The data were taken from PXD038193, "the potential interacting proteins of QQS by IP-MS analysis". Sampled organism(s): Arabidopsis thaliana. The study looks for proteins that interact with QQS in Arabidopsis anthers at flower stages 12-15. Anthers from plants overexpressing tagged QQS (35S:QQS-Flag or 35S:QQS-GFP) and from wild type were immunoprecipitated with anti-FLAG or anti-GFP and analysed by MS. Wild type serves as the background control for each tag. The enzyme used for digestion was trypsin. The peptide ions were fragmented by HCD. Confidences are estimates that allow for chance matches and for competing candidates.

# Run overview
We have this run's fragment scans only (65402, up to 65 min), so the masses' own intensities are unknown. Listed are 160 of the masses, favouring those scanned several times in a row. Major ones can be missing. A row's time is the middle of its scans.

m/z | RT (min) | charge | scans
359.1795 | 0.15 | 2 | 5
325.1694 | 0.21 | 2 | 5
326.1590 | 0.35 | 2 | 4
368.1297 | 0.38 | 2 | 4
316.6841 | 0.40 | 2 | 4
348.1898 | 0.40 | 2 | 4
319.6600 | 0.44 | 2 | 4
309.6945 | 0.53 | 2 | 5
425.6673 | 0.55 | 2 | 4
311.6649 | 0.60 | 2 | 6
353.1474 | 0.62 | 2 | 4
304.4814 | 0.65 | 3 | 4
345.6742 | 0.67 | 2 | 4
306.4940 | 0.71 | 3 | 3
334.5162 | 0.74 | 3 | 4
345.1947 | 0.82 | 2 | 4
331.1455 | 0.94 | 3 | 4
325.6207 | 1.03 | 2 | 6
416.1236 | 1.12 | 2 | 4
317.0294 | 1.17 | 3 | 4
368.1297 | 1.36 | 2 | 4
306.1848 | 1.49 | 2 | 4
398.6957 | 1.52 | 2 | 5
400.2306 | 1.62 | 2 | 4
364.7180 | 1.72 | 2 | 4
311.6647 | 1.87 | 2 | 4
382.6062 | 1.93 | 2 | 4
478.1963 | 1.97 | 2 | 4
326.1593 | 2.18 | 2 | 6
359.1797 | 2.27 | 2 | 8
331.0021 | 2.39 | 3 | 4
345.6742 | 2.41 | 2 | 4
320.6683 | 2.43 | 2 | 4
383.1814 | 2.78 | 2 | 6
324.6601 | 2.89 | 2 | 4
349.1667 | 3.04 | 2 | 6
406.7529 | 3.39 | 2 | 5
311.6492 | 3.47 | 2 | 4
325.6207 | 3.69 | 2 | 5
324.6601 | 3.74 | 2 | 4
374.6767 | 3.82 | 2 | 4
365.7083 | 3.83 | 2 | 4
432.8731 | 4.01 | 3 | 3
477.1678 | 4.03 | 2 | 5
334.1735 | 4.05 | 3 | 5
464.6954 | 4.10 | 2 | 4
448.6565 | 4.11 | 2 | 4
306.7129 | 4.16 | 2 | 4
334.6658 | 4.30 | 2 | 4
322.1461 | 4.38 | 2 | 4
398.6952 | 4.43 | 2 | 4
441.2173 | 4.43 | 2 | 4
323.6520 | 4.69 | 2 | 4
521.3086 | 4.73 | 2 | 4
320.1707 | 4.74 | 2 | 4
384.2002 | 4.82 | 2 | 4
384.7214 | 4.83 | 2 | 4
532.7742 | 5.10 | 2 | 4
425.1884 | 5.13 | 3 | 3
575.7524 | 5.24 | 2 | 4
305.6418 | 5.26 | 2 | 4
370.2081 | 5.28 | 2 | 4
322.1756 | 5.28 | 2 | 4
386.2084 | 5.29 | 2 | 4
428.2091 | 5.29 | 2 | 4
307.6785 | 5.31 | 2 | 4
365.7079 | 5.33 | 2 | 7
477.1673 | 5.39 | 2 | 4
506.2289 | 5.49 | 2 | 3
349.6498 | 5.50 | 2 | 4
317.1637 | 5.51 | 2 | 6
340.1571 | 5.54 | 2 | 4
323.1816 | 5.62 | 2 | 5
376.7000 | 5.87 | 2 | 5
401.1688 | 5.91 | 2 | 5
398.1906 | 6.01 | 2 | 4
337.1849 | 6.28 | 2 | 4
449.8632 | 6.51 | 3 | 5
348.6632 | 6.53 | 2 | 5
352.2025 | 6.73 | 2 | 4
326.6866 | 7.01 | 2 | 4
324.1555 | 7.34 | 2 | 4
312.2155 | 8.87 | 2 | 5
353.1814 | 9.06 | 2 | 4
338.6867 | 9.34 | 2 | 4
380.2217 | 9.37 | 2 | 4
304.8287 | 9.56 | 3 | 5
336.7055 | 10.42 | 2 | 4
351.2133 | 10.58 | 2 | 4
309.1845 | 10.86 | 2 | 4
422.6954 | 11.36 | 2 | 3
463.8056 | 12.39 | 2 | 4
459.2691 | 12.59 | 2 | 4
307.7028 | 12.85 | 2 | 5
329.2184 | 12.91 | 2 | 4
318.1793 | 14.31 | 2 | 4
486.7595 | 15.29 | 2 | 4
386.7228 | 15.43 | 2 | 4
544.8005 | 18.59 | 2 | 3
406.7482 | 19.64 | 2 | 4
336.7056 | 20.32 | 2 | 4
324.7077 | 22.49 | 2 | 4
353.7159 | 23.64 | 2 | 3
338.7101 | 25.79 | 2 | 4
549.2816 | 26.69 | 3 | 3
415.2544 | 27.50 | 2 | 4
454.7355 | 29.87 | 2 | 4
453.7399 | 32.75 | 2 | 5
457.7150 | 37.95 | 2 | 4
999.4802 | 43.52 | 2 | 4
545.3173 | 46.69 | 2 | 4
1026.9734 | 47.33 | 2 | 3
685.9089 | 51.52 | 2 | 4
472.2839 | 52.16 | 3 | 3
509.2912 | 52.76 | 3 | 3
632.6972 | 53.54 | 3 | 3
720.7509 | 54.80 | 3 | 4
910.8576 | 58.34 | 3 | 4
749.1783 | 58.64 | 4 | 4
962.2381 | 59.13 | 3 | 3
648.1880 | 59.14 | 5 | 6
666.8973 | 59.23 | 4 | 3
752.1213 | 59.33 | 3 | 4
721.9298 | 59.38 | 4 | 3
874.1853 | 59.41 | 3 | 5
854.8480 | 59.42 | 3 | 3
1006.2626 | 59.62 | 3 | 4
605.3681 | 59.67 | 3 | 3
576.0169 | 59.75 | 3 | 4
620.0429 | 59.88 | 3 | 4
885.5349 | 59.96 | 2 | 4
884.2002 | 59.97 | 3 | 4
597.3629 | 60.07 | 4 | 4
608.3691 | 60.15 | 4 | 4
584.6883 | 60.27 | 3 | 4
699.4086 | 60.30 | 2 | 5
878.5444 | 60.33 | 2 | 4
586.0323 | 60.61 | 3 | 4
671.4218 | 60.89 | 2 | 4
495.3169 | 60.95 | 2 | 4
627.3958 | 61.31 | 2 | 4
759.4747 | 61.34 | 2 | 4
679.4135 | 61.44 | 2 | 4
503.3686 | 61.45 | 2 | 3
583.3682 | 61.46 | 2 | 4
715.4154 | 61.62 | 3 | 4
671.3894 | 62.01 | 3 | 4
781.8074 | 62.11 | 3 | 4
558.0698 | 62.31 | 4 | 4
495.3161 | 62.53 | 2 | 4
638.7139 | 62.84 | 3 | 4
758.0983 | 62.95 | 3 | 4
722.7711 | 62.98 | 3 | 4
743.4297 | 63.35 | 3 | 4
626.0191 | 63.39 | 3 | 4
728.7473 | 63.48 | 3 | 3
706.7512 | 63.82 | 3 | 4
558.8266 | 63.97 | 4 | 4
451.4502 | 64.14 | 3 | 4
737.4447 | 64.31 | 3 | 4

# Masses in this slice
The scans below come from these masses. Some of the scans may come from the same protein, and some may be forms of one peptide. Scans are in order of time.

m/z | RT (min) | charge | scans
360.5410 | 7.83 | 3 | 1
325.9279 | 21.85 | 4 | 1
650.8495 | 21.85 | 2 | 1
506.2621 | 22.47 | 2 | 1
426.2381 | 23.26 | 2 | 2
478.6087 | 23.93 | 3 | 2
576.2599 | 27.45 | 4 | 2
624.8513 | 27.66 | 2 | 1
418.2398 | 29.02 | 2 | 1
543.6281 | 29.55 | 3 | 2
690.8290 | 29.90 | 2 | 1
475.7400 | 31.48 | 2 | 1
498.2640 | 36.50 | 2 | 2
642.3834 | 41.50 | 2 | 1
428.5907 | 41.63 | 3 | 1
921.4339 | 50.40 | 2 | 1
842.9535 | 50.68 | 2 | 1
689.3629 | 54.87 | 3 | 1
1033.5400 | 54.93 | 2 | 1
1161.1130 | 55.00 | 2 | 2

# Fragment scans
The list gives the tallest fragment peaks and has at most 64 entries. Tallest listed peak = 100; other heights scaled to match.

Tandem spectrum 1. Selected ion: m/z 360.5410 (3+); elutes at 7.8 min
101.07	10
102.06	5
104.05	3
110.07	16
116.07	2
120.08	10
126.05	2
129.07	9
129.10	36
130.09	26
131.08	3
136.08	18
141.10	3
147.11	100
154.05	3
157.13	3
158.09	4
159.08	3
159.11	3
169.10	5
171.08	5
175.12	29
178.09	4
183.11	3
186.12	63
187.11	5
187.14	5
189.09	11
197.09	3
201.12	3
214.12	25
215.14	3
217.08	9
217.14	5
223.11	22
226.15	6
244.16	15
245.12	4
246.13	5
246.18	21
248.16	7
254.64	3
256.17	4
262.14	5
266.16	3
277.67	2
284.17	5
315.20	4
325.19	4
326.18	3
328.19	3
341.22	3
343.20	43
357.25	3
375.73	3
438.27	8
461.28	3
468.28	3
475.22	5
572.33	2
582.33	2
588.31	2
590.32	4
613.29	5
Interpreted peaks:
147.11 y_1 +K
244.16 y_2 +P
341.22 y_3 +P
438.27 y_4 +P
375.73 y_7++ +SPK
215.14 b_2 +IT
129.10 y_1-H2O
130.09 y_1-NH3
226.15 y_2-H2O
187.14 a_2
Top hit: ITDSPKPPPK - 0.99
Protein: Probable 6-phosphogluconolactonase 5 (PGL5, Q8LEV7) (or a close relative)

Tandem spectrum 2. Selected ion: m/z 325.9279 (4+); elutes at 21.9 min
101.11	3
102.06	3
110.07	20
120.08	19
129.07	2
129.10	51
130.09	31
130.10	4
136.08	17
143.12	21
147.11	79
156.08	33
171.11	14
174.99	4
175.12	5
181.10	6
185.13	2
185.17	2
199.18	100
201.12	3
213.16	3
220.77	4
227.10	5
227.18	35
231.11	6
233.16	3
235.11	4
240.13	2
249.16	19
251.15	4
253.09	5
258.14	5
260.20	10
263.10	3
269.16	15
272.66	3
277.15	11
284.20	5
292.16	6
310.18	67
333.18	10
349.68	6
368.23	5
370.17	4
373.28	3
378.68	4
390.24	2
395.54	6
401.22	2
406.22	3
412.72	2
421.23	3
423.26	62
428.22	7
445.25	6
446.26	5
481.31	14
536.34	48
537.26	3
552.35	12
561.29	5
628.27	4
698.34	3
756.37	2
Interpreted peaks:
147.11 y_1 +K
333.18 y_3 +GE
446.26 y_4 +I
561.29 y_5 +D
698.34 y_6 +H
349.68 y_6++
406.22 y_7++ +I
537.26 y_9++ +DF
401.22 y_10+++ +K
428.22 b_7++
129.10 y_1-H2O
130.09 y_1-NH3
258.14 y_2-H2O
101.11 imm(K)
102.06 imm(E)
110.07 imm(H)
120.08 imm(F)
130.10 y_1-H2O isotope
Top hit: VKDFIHDIGEK - 0.99
Protein: hypothetical protein (AT9943_LOCUS9383, A0A7G2EKA0)

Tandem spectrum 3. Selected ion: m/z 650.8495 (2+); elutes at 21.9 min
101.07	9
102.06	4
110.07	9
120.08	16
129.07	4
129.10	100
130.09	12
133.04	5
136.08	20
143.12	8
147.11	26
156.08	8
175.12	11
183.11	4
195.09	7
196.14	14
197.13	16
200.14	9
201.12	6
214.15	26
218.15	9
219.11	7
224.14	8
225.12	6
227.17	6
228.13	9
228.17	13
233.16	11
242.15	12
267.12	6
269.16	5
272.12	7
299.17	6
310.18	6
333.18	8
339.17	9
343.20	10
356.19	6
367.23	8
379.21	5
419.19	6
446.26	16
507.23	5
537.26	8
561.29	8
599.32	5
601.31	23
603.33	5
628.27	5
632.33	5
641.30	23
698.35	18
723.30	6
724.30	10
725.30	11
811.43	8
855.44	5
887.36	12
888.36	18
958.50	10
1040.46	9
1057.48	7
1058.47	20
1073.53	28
The same neutral mass as scan 2, at another charge and at about the same time. Recurring here: scan 2's y_1, y_3, y_4, y_5, y_6 and y_9++.
Interpreted peaks:
147.11 y_1 +K
333.18 y_3 +GE
446.26 y_4 +I
561.29 y_5 +D
698.35 y_6 +H
811.43 y_7 +I
958.50 y_8 +F
1073.53 y_9 +D
537.26 y_9++
601.31 y_10++ +K
228.17 b_2 +VK
343.20 b_3 +D
855.44 b_7
129.10 y_1-H2O
130.09 y_1-NH3
102.06 imm(E)
110.07 imm(H)
120.08 imm(F)
Top hit: VKDFIHDIGEK - 0.99
Protein: hypothetical protein (AT9943_LOCUS9383, A0A7G2EKA0)

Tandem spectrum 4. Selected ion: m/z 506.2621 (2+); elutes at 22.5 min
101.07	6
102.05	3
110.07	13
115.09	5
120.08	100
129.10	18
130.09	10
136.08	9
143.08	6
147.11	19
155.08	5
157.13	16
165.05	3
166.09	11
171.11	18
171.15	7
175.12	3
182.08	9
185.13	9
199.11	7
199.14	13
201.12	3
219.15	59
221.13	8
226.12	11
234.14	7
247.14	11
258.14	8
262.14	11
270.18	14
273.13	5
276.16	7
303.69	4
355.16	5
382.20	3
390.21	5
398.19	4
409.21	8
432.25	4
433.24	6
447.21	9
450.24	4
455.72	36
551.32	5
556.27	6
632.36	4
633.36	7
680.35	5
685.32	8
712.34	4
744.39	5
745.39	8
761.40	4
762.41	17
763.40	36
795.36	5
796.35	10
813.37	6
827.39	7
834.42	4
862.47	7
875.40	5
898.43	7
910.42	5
Interpreted peaks:
147.11 y_1 +K
234.14 y_2 +S
551.32 y_5 +GFL
680.35 y_6 +E
827.39 y_7 +M[Oxidation]
898.43 y_8 +A
185.13 b_2 +LA
129.10 y_1-H2O
130.09 y_1-NH3
157.13 a_2
102.05 imm(E)
120.08 imm(F)
Top hit: LAM[Oxidation]EGFLSK - 0.99
Protein: Probable 6-phosphogluconolactonase 5 (PGL5, Q8LEV7)
Probably mixed in: TPQEFFDK, 2+, precursor 506.24. Ions: b_2 199.11, y_2 262.14, y_3 409.21, y_4 556.27, y_6 813.37, y_7 910.42

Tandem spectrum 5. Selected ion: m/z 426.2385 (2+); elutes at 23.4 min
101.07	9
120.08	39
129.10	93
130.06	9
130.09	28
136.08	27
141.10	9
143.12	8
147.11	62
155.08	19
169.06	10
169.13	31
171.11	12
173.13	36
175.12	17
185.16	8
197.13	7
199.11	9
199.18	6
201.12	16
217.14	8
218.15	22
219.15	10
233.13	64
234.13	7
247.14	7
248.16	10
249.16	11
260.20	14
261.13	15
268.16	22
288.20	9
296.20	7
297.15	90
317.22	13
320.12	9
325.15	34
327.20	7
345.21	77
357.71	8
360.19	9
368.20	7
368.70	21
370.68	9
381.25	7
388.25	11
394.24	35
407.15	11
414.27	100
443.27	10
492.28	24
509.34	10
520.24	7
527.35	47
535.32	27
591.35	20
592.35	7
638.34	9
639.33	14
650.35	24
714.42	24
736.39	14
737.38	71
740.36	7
Interpreted peaks:
147.11 y_1 +K
248.16 y_2 +T
345.21 y_3 +P
492.28 y_4 +F
591.35 y_5 +V
261.13 b_2 +M[Oxidation]I
360.19 b_3 +V
129.10 y_1-H2O
130.09 y_1-NH3
327.20 y_3-H2O
197.13 b_2-CH4SO
296.20 b_3-CH4SO
443.27 b_4-CH4SO
233.13 a_2
394.24 parent-CH4SO++
120.08 imm(F)
Top hit: M[Oxidation]IVFPTK - 0.98
Protein: Probable 6-phosphogluconolactonase 5 (PGL5, Q8LEV7)

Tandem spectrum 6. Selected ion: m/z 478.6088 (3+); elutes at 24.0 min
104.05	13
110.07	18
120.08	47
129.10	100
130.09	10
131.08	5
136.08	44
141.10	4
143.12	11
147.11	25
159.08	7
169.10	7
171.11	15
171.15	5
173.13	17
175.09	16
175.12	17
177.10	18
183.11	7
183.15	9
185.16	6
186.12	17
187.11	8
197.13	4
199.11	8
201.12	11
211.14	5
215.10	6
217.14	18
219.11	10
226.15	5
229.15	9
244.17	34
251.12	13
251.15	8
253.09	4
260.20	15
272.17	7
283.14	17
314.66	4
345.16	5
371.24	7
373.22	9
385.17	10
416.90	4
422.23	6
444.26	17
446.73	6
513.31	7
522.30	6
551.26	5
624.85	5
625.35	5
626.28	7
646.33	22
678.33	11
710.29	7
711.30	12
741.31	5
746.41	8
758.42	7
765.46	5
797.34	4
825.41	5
Interpreted peaks:
147.11 y_1 +K
244.17 y_2 +P
765.46 y_7
624.85 y_12++
416.90 y_12+++
186.12 b_2 +GK
129.10 y_1-H2O
130.09 y_1-NH3
226.15 y_2-H2O
169.10 b_2-NH3
110.07 imm(H)
625.35 y_12++ isotope
Top hit: GKPTADVSAIHIPK - 0.80
Protein: hypothetical protein (AT9943_LOCUS9383, A0A7G2EKA0), if the peptide is right

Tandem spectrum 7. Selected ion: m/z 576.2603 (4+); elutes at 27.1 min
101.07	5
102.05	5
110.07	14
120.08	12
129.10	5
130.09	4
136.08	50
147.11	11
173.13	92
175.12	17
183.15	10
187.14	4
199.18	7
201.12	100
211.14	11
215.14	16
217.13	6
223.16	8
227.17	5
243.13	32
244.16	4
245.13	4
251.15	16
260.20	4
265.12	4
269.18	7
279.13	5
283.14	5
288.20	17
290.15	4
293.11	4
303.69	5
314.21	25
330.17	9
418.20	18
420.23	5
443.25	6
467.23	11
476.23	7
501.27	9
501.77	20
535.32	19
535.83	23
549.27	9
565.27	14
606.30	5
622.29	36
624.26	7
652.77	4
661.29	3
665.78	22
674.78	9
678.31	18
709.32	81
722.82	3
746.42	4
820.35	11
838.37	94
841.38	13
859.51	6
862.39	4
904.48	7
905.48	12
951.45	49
Interpreted peaks:
147.11 y_1 +K
260.20 y_2 +L
420.23 y_3 +C[Carbamidomethyl]
549.27 y_4 +E
678.31 y_5 +E
841.38 y_6 +Y
251.15 b_2 +HL
565.27 b_6
283.14 b_6++
624.26 b_12++
674.78 b_13++ +T
129.10 y_1-H2O
130.09 y_1-NH3
661.29 b_7-H2O
665.78 b_13-H2O++
722.82 b_14-NH3++
223.16 a_2
102.05 imm(E)
110.07 imm(H)
136.08 imm(Y)
Top hit: HLAADGNAEHC[Carbamidomethyl]ATLYEEC[Carbamidomethyl]LK - 0.99
Protein: Probable 6-phosphogluconolactonase 5 (PGL5, Q8LEV7)
Probably mixed in: SLIESGFGADR, 2+, precursor 576.29. Ions: y_1 175.12, b_2 201.12, y_2 290.15, b_3 314.21, y_4 418.20, b_4 443.25, y_6 622.29, y_7 709.32, y_8 838.37, y_9 951.45

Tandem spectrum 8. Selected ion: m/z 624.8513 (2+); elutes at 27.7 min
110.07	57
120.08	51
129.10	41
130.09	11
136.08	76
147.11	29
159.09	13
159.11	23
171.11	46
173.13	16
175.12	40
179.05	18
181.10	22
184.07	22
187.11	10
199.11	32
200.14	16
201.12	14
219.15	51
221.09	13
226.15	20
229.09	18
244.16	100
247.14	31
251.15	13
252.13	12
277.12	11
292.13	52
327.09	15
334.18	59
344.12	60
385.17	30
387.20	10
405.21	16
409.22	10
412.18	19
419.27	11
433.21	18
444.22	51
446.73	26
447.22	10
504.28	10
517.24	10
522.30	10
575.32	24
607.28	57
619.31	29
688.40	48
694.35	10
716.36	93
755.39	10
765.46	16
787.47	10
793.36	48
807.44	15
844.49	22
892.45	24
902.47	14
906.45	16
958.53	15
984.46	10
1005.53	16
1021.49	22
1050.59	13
Interpreted peaks:
147.11 y_1 +K
244.16 y_2 +P
765.46 y_7
1050.59 y_10 +ADV
199.11 b_2 +PT
385.17 b_4 +AD
755.39 b_8
892.45 b_9 +H
446.73 b_9++
1005.53 b_10 +I
129.10 y_1-H2O
130.09 y_1-NH3
226.15 y_2-H2O
181.10 b_2-H2O
252.13 b_3-H2O
171.11 a_2
409.22 internal SAIH
110.07 imm(H)
Top hit: PTADVSAIHIPK - 0.99
Protein: hypothetical protein (AT9943_LOCUS9383, A0A7G2EKA0)

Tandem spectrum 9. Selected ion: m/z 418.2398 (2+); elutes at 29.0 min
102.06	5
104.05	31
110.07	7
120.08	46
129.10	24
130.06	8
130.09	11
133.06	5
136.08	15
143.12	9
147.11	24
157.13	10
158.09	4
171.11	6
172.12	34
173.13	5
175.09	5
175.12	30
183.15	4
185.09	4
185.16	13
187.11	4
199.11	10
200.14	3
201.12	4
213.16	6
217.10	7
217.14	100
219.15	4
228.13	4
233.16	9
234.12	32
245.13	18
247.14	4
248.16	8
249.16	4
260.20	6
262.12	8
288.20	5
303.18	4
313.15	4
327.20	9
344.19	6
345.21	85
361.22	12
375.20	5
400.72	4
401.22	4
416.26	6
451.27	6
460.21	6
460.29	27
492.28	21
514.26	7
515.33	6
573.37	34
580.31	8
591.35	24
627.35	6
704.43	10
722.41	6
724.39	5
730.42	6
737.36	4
Compared with scan 5, this peptide measures about 16.00 Da lighter. Recurring here: scan 5's y_1, y_2, y_3, y_4 and y_5. Moved by the same mass: that scan's b_2 to 245.13.
Interpreted peaks:
147.11 y_1 +K
248.16 y_2 +T
345.21 y_3 +P
492.28 y_4 +F
591.35 y_5 +V
704.43 y_6 +I
245.13 b_2 +MI
129.10 y_1-H2O
130.09 y_1-NH3
327.20 y_3-H2O
217.14 a_2
171.11 internal PT-CO
185.16 internal IV-CO
199.11 internal PT
213.16 internal IV
247.14 internal VF
344.19 internal VFP
104.05 imm(M)
120.08 imm(F)
Top hit: MIVFPTK - 0.99
Protein: Probable 6-phosphogluconolactonase 5 (PGL5, Q8LEV7)

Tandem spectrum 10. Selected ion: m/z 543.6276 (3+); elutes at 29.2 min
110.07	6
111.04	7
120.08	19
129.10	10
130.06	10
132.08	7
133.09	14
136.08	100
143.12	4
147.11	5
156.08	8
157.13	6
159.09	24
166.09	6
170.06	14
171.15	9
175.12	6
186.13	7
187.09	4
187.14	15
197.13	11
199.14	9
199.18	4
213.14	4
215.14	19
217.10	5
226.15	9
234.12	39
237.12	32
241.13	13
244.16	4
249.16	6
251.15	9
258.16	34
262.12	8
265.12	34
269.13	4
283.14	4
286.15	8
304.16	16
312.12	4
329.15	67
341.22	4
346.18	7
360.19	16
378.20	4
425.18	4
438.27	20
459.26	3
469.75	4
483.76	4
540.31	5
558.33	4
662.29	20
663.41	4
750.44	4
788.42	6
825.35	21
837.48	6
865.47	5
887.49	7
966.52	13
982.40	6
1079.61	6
Compared with scan 1, this peptide measures about 549.26 Da heavier. Shared peaks include that scan's y_1, y_2, y_3 and y_4.
Interpreted peaks:
147.11 y_1 +K
244.16 y_2 +P
341.22 y_3 +P
438.27 y_4 +P
663.41 y_6 +PK
750.44 y_7 +S
865.47 y_8 +D
966.52 y_9 +T
483.76 y_9++
1079.61 y_10 +I
540.31 y_10++
286.15 b_2 +WV
129.10 y_1-H2O
226.15 y_2-H2O
258.16 a_2
360.19 internal TYI-H2O
378.20 internal TYI
136.08 imm(Y)
159.09 imm(W)
Top hit: WVTYITDSPKPPPK - 0.99
Protein: Probable 6-phosphogluconolactonase 5 (PGL5, Q8LEV7)
Probably mixed in: VVVTEVLGGGR, 2+, precursor 543.32. Ions: y_1 175.12, b_2 199.14, y_4 346.18, y_5 459.26, y_6 558.33, y_8 788.42, y_9 887.49

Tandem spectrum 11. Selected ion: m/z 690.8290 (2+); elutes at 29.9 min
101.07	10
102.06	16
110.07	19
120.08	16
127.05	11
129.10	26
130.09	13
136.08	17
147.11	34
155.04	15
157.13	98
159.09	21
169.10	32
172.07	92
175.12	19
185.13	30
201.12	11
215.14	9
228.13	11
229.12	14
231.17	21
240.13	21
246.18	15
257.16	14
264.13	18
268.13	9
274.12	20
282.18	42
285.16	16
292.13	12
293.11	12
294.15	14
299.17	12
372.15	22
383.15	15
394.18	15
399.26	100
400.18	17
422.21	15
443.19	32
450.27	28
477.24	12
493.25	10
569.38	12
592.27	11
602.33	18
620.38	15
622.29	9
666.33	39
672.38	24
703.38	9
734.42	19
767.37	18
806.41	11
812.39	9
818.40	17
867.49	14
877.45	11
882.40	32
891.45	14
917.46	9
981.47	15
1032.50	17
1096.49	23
Interpreted peaks:
147.11 y_1 +K
294.15 y_2 +M[Oxidation]
422.21 y_4 +GA
666.33 y_6 +PF
767.37 y_7 +T
882.40 y_8 +D
981.47 y_9 +V
1096.49 y_10 +D
172.07 b_2 +GN
285.16 b_3 +I
400.18 b_4 +D
129.10 y_1-H2O
130.09 y_1-NH3
602.33 y_6-CH4SO
703.38 y_7-CH4SO
818.40 y_8-CH4SO
1032.50 y_10-CH4SO
155.04 b_2-NH3
268.13 b_3-NH3
383.15 b_4-NH3
257.16 a_3
120.08 imm(F)
Top hit: GNIDVDTPFGAM[Oxidation]K - 0.99
Protein: hypothetical protein (AT9943_LOCUS9383, A0A7G2EKA0)
Probably mixed in: AINAAHVEAESNENGIGFVK, 3+, precursor 690.68. Ions: b_2 185.13, y_2 246.18, b_3 299.17, y_4 450.27, y_6 620.38, y_7 734.42, b_8 806.41, b_9 877.45

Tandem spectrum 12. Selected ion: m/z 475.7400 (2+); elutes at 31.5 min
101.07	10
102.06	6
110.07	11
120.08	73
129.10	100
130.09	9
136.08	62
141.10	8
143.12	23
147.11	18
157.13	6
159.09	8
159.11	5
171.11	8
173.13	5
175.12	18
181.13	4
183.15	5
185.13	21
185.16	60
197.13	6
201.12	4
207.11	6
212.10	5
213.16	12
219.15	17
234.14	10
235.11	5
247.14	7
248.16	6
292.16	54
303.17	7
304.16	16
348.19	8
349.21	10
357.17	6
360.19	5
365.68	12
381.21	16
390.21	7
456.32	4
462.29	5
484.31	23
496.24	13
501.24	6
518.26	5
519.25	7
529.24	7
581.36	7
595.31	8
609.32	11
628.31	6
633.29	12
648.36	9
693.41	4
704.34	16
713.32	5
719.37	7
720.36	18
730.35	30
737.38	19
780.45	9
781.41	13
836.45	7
Interpreted peaks:
175.12 y_1 +R
304.16 y_2 +E
518.26 y_4 +VD
704.34 y_5 +W
247.14 b_2 +VF
219.15 a_2
102.06 imm(E)
120.08 imm(F)
159.09 imm(W)
Top hit: VFWVDER - 0.40
Protein: Probable 6-phosphogluconolactonase 5 (PGL5, Q8LEV7), if the peptide is right

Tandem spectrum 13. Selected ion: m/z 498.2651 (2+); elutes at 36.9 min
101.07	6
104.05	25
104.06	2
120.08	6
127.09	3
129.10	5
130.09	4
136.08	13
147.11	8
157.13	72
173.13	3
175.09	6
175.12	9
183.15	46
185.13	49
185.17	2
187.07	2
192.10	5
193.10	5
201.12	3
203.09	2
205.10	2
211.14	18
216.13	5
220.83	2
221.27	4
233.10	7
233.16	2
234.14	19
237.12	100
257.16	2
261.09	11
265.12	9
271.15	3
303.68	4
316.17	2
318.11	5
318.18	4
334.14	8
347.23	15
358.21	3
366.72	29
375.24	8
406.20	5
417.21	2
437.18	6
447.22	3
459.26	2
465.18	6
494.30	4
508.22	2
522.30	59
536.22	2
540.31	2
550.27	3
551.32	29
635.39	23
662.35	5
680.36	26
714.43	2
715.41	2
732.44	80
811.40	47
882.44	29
Compared with scan 4, the neutral mass is about 15.99 Da lighter. The peaks in common include scan 4's b_2, y_1, y_2, y_5 and y_6. Moved by the same mass: scan 4's y_7 to 811.40, y_8 to 882.44.
Interpreted peaks:
147.11 y_1 +K
234.14 y_2 +S
347.23 y_3 +L
494.30 y_4 +F
551.32 y_5 +G
680.36 y_6 +E
811.40 y_7 +M
406.20 y_7++
882.44 y_8 +A
185.13 b_2 +LA
316.17 b_3 +M
129.10 y_1-H2O
130.09 y_1-NH3
216.13 y_2-H2O
662.35 y_6-H2O
157.13 a_2
318.11 internal MEG
318.18 internal GFL
334.14 internal EGF
447.22 internal EGFL
465.18 internal MEGF
104.05 imm(M)
120.08 imm(F)
Top hit: LAMEGFLSK - 0.99
Protein: Probable 6-phosphogluconolactonase 5 (PGL5, Q8LEV7)

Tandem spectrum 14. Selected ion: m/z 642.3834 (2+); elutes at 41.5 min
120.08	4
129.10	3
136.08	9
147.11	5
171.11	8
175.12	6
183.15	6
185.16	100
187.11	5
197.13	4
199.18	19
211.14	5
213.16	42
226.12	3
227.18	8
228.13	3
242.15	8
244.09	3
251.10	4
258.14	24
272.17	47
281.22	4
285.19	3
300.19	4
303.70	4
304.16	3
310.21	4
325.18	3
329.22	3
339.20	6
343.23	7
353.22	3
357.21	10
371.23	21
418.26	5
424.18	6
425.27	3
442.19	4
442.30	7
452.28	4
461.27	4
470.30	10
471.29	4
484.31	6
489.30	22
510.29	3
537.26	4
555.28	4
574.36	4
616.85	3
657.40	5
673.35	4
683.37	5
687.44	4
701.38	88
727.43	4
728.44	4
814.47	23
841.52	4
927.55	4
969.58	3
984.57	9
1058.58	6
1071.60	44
Interpreted peaks:
147.11 y_1 +K
418.26 y_4 +GTL
489.30 y_5 +A
701.38 y_7 +PD
814.47 y_8 +I
927.55 y_9 +L
984.57 y_10 +G
1071.60 y_11 +S
213.16 b_2 +LV
300.19 b_3 +S
357.21 b_4 +G
470.30 b_5 +L
129.10 y_1-H2O
343.23 y_3-H2O
471.29 y_5-H2O
683.37 y_7-H2O
339.20 b_4-H2O
452.28 b_5-H2O
185.16 a_2
329.22 a_4
442.30 a_5
171.11 internal GL
183.15 internal IP-CO
187.11 internal VS
211.14 internal IP
244.09 internal DAG
258.14 internal SGL
371.23 internal SGLI
442.19 internal PDAGT
555.28 internal PDAGTL
Top hit: LVSGLIPDAGTLK - 0.99
Protein: hypothetical protein (AT9943_LOCUS9383, A0A7G2EKA0)
Probably mixed in: LLNEQILNLSK, 2+, precursor 642.88. Ions: b_2 227.18, y_4 461.27, y_5 574.36, y_6 687.44, y_9 1058.58

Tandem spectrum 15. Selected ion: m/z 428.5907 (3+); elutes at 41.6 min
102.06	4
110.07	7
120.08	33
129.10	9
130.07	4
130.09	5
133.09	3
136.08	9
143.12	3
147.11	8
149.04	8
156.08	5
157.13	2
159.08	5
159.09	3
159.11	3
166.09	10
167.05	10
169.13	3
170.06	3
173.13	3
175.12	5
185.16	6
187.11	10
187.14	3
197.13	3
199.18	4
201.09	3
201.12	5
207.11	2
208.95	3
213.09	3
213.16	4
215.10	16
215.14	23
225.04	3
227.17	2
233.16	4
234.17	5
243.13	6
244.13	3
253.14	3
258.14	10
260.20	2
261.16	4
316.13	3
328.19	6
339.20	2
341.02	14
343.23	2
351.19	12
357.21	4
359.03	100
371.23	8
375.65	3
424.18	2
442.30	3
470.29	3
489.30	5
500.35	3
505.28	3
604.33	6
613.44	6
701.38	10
The same neutral mass as scan 14, in a different charge state and at about the same time. The peaks in common include that scan's b_2, b_4, b_5, y_1, y_5 and y_7.
Interpreted peaks:
147.11 y_1 +K
260.20 y_2 +L
489.30 y_5 +AGT
604.33 y_6 +D
701.38 y_7 +P
351.19 y_7++
213.16 b_2 +LV
357.21 b_4 +SG
470.29 b_5 +L
129.10 y_1-H2O
130.09 y_1-NH3
343.23 y_3-H2O
201.12 y_4-NH3++
339.20 b_4-H2O
185.16 a_2
442.30 a_5
Top hit: LVSGLIPDAGTLK - 0.99
Protein: hypothetical protein (AT9943_LOCUS9383, A0A7G2EKA0)

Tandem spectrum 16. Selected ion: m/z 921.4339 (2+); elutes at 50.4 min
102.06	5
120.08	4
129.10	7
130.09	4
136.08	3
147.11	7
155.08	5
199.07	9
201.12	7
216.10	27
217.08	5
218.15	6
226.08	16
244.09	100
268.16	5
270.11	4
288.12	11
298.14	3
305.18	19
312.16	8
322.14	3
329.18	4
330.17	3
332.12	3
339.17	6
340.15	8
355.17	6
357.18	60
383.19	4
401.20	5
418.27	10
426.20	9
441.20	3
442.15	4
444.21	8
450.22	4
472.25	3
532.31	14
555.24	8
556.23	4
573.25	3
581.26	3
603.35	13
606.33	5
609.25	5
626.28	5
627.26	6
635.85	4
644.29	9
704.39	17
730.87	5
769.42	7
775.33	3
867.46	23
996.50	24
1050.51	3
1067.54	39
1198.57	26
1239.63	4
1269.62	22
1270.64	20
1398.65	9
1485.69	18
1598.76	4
Interpreted peaks:
147.11 y_1 +K
218.15 y_2 +A
305.18 y_3 +S
418.27 y_4 +L
532.31 y_5 +N
603.35 y_6 +A
704.39 y_7 +T
867.46 y_8 +Y
996.50 y_9 +E
1067.54 y_10 +A
1198.57 y_11 +M
1269.62 y_12 +A
1398.65 y_13 +E
1485.69 y_14 +S
1598.76 y_15 +L
244.09 b_2 +NE
357.18 b_3 +L
444.21 b_4 +S
573.25 b_5 +E
644.29 b_6 +A
775.33 b_7 +M
129.10 y_1-H2O
130.09 y_1-NH3
201.12 y_2-NH3
1050.51 y_10-NH3
226.08 b_2-H2O
339.17 b_3-H2O
340.15 b_3-NH3
426.20 b_4-H2O
555.24 b_5-H2O
556.23 b_5-NH3
626.28 b_6-H2O
627.26 b_6-NH3
216.10 a_2
329.18 a_3
199.07 internal SE-H2O
217.08 internal SE
270.11 internal SEA-H2O
288.12 internal SEA
312.16 internal ELS-H2O
330.17 internal ELS
332.12 internal EAM
401.20 internal LSEA
102.06 imm(E)
136.08 imm(Y)
Top hit: NELSEAMAEYTANLSAK - 0.99
Protein: Probable 6-phosphogluconolactonase 5 (PGL5, Q8LEV7)

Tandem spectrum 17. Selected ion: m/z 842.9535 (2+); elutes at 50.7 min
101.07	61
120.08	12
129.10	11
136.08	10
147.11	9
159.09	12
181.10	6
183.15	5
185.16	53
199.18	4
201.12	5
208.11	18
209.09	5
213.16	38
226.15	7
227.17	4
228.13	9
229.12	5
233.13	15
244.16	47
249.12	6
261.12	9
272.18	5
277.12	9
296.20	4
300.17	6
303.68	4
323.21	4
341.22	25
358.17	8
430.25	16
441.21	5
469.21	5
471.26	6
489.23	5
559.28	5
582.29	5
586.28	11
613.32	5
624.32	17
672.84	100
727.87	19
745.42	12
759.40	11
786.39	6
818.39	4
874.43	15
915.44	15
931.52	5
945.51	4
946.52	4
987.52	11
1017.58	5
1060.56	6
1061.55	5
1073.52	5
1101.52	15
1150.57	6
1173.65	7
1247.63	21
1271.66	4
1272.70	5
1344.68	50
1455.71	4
Interpreted peaks:
147.11 y_1 +K
244.16 y_2 +P
430.25 y_3 +W
559.28 y_4 +E
759.40 y_6 +SI
874.43 y_7 +D
987.52 y_8 +I
1150.57 y_9 +Y
1247.63 y_10 +P
624.32 y_10++
1344.68 y_11 +P
672.84 y_11++
213.16 b_2 +LV
341.22 b_3 +Q
129.10 y_1-H2O
226.15 y_2-H2O
1455.71 y_12-NH3
727.87 y_12-H2O++
323.21 b_3-H2O
185.16 a_2
201.12 internal SI
228.13 internal VQ
229.12 internal ID
233.13 internal PY-CO
261.12 internal PY
358.17 internal PPY
489.23 internal PYID
586.28 internal PPYID
101.07 imm(Q)
136.08 imm(Y)
159.09 imm(W)
Top hit: LVQPPYIDSIEWPK - 0.99
Protein: Probable 6-phosphogluconolactonase 5 (PGL5, Q8LEV7)
Probably mixed in: ILSVVLESVPVSSSIR, 2+, precursor 843.00. Ions: b_2 227.17, y_7 745.42, y_9 931.52, y_10 1060.56, y_11 1173.65

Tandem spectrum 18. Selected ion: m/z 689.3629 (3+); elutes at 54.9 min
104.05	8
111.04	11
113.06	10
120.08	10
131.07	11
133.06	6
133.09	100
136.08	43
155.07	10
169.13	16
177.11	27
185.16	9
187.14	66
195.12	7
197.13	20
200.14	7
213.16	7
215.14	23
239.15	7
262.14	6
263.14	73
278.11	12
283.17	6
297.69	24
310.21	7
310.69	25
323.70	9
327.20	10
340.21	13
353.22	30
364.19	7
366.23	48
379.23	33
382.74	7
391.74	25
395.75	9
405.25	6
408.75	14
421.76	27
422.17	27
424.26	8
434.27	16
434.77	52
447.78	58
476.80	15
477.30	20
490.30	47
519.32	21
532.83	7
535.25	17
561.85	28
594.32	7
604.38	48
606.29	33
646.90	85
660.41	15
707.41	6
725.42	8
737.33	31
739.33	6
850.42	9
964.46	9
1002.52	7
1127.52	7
Interpreted peaks:
262.14 y_2 +DK
422.17 y_3 +C[Carbamidomethyl]
535.25 y_4 +I
606.29 y_5 +A
737.33 y_6 +M
850.42 y_7 +L
964.46 y_8 +N
1127.52 y_9 +Y
215.14 b_2 +TL
725.42 b_7
197.13 b_2-H2O
707.41 b_7-H2O
187.14 a_2
310.21 internal LPV
327.20 internal VIN
424.26 internal PVIN
104.05 imm(M)
136.08 imm(Y)
Top hit: TLPVINSTLYNLMAIC[Carbamidomethyl]DK - 0.99
Protein: Probable 6-phosphogluconolactonase 5 (PGL5, Q8LEV7)

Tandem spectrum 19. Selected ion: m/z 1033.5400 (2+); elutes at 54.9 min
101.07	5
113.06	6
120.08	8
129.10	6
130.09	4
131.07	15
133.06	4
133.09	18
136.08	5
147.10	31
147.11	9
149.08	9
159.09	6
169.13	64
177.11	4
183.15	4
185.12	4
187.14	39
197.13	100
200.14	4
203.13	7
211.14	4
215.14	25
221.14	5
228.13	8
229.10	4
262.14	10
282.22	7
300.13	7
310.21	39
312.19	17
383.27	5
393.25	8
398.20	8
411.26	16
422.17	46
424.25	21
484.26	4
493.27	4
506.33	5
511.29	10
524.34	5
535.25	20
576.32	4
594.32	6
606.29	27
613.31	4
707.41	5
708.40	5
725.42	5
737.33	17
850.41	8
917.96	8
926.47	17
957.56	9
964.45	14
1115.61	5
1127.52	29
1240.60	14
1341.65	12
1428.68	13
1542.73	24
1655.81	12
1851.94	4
Same neutral mass as scan 18, at another charge and at about the same time. The peaks in common include that scan's y_2, y_3, y_4, y_5, y_6, y_7, y_8 and y_9.
Interpreted peaks:
147.11 y_1 +K
262.14 y_2 +D
422.17 y_3 +C[Carbamidomethyl]
535.25 y_4 +I
606.29 y_5 +A
737.33 y_6 +M
850.41 y_7 +L
964.45 y_8 +N
1127.52 y_9 +Y
1240.60 y_10 +L
1341.65 y_11 +T
1428.68 y_12 +S
1542.73 y_13 +N
1655.81 y_14 +I
1851.94 y_16 +PV
926.47 y_16++
215.14 b_2 +TL
312.19 b_3 +P
411.26 b_4 +V
524.34 b_5 +I
725.42 b_7 +NS
129.10 y_1-H2O
130.09 y_1-NH3
917.96 y_16-NH3++
197.13 b_2-H2O
393.25 b_4-H2O
506.33 b_5-H2O
707.41 b_7-H2O
708.40 b_7-NH3
187.14 a_2
383.27 a_4
183.15 internal LP-CO
200.14 internal IN-CO
211.14 internal LP
228.13 internal IN
310.21 internal LPV
424.25 internal PVIN
511.29 internal PVINS
136.08 imm(Y)
Top hit: TLPVINSTLYNLMAIC[Carbamidomethyl]DK - 0.99
Protein: Probable 6-phosphogluconolactonase 5 (PGL5, Q8LEV7)

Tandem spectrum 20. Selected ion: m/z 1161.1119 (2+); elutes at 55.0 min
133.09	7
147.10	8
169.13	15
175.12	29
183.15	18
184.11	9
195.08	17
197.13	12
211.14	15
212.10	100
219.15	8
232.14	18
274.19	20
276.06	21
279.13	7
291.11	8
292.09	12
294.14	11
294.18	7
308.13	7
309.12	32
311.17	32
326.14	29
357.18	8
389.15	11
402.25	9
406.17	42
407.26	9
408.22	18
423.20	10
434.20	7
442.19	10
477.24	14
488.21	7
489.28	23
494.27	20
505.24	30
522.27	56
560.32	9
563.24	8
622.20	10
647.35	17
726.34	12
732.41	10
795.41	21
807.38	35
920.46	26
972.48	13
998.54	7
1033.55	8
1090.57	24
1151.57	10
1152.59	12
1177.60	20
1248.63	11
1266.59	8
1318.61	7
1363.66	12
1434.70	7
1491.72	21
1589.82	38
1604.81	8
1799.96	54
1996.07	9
Interpreted peaks:
175.12 y_1 +R
232.14 y_2 +G
434.20 y_4 +SD
563.24 y_5 +E
1151.57 y_10
1266.59 y_11 +D
1589.82 y_14 +PLI
795.41 y_14++
1799.96 y_16 +PI
1996.07 y_18 +PV
998.54 y_18++
212.10 b_2 +NP
326.14 b_3 +N
423.20 b_4 +P
522.27 b_5 +V
732.41 b_7 +PI
195.08 b_2-NH3
308.13 b_3-H2O
309.12 b_3-NH3
406.17 b_4-NH3
505.24 b_5-NH3
184.11 a_2
494.27 a_5
1152.59 parent-NH3++
169.13 internal PV-CO
183.15 internal PI-CO
197.13 internal PV
211.14 internal PI
294.18 internal PVP
311.17 internal NPV
407.26 internal PVPI
408.22 internal PNPV
Top hit: NPNPVPIPLIDVNYLVESDGR - 0.99
Protein: hypothetical protein (AT9943_LOCUS9383, A0A7G2EKA0)
Probably mixed in: FVPSQEGNIC[Carbamidomethyl]SVC[Carbamidomethyl]DLAVIGADASGLLC[Carbamidomethyl]SASQVR, 3+, precursor 1160.89. Ions: y_2 274.19, y_3 402.25, y_4 489.28, y_5 560.32, y_6 647.35, y_7 807.38, y_8 920.46, b_9 972.48, y_9 1033.55, y_10 1090.57, y_11 1177.60, y_12 1248.63, b_12 1318.61, y_13 1363.66, y_14 1434.70, y_15 1491.72, y_16 1604.81

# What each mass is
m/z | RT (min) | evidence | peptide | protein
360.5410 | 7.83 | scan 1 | ITDSPKPPPK | PGL5 (or a close relative)
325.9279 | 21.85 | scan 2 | VKDFIHDIGEK | hypothetical protein (A0A7G2EKA0)
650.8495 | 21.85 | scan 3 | VKDFIHDIGEK | hypothetical protein (A0A7G2EKA0)
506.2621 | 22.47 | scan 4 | LAM[Oxidation]EGFLSK | PGL5
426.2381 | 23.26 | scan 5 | M[Oxidation]IVFPTK | PGL5
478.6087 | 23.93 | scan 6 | GKPTADVSAIHIPK (uncertain) | hypothetical protein (A0A7G2EKA0), if the peptide is right
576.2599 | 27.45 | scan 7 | HLAADGNAEHC[Carbamidomethyl]ATLYEEC[Carbamidomethyl]LK | PGL5
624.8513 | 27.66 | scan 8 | PTADVSAIHIPK | hypothetical protein (A0A7G2EKA0)
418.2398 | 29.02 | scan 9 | MIVFPTK | PGL5
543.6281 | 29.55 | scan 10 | WVTYITDSPKPPPK | PGL5
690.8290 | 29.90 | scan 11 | GNIDVDTPFGAM[Oxidation]K | hypothetical protein (A0A7G2EKA0)
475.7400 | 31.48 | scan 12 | VFWVDER (only a guess) | PGL5, if the peptide is right
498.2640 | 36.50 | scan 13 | LAMEGFLSK | PGL5
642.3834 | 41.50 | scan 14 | LVSGLIPDAGTLK | hypothetical protein (A0A7G2EKA0)
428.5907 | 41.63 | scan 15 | LVSGLIPDAGTLK | hypothetical protein (A0A7G2EKA0)
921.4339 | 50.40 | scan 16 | NELSEAMAEYTANLSAK | PGL5
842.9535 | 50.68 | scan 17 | LVQPPYIDSIEWPK | PGL5
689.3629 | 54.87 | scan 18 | TLPVINSTLYNLMAIC[Carbamidomethyl]DK | PGL5
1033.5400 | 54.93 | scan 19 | TLPVINSTLYNLMAIC[Carbamidomethyl]DK | PGL5
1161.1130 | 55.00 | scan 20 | NPNPVPIPLIDVNYLVESDGR | hypothetical protein (A0A7G2EKA0)

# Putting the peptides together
- Scans 1, 4, 5, 7, 9, 10, 13, 16, 17, 18 and 19: 8 peptides of Probable 6-phosphogluconolactonase 5 (PGL5, Q8LEV7). These scans cover residues 6-29, 53-66, 88-96, 110-129, 177-190 and 195-212 of its 252 residues. 1 of the peptides could also come from a close relative. Scan 12 may belong here too.
- Scans 2, 3, 8, 11, 14, 15 and 20: 5 peptides of hypothetical protein (AT9943_LOCUS9383, A0A7G2EKA0). These scans cover residues 46-56, 66-77, 93-113, 115-127 and 290-302 of its 335 residues. Scan 6 may belong here too.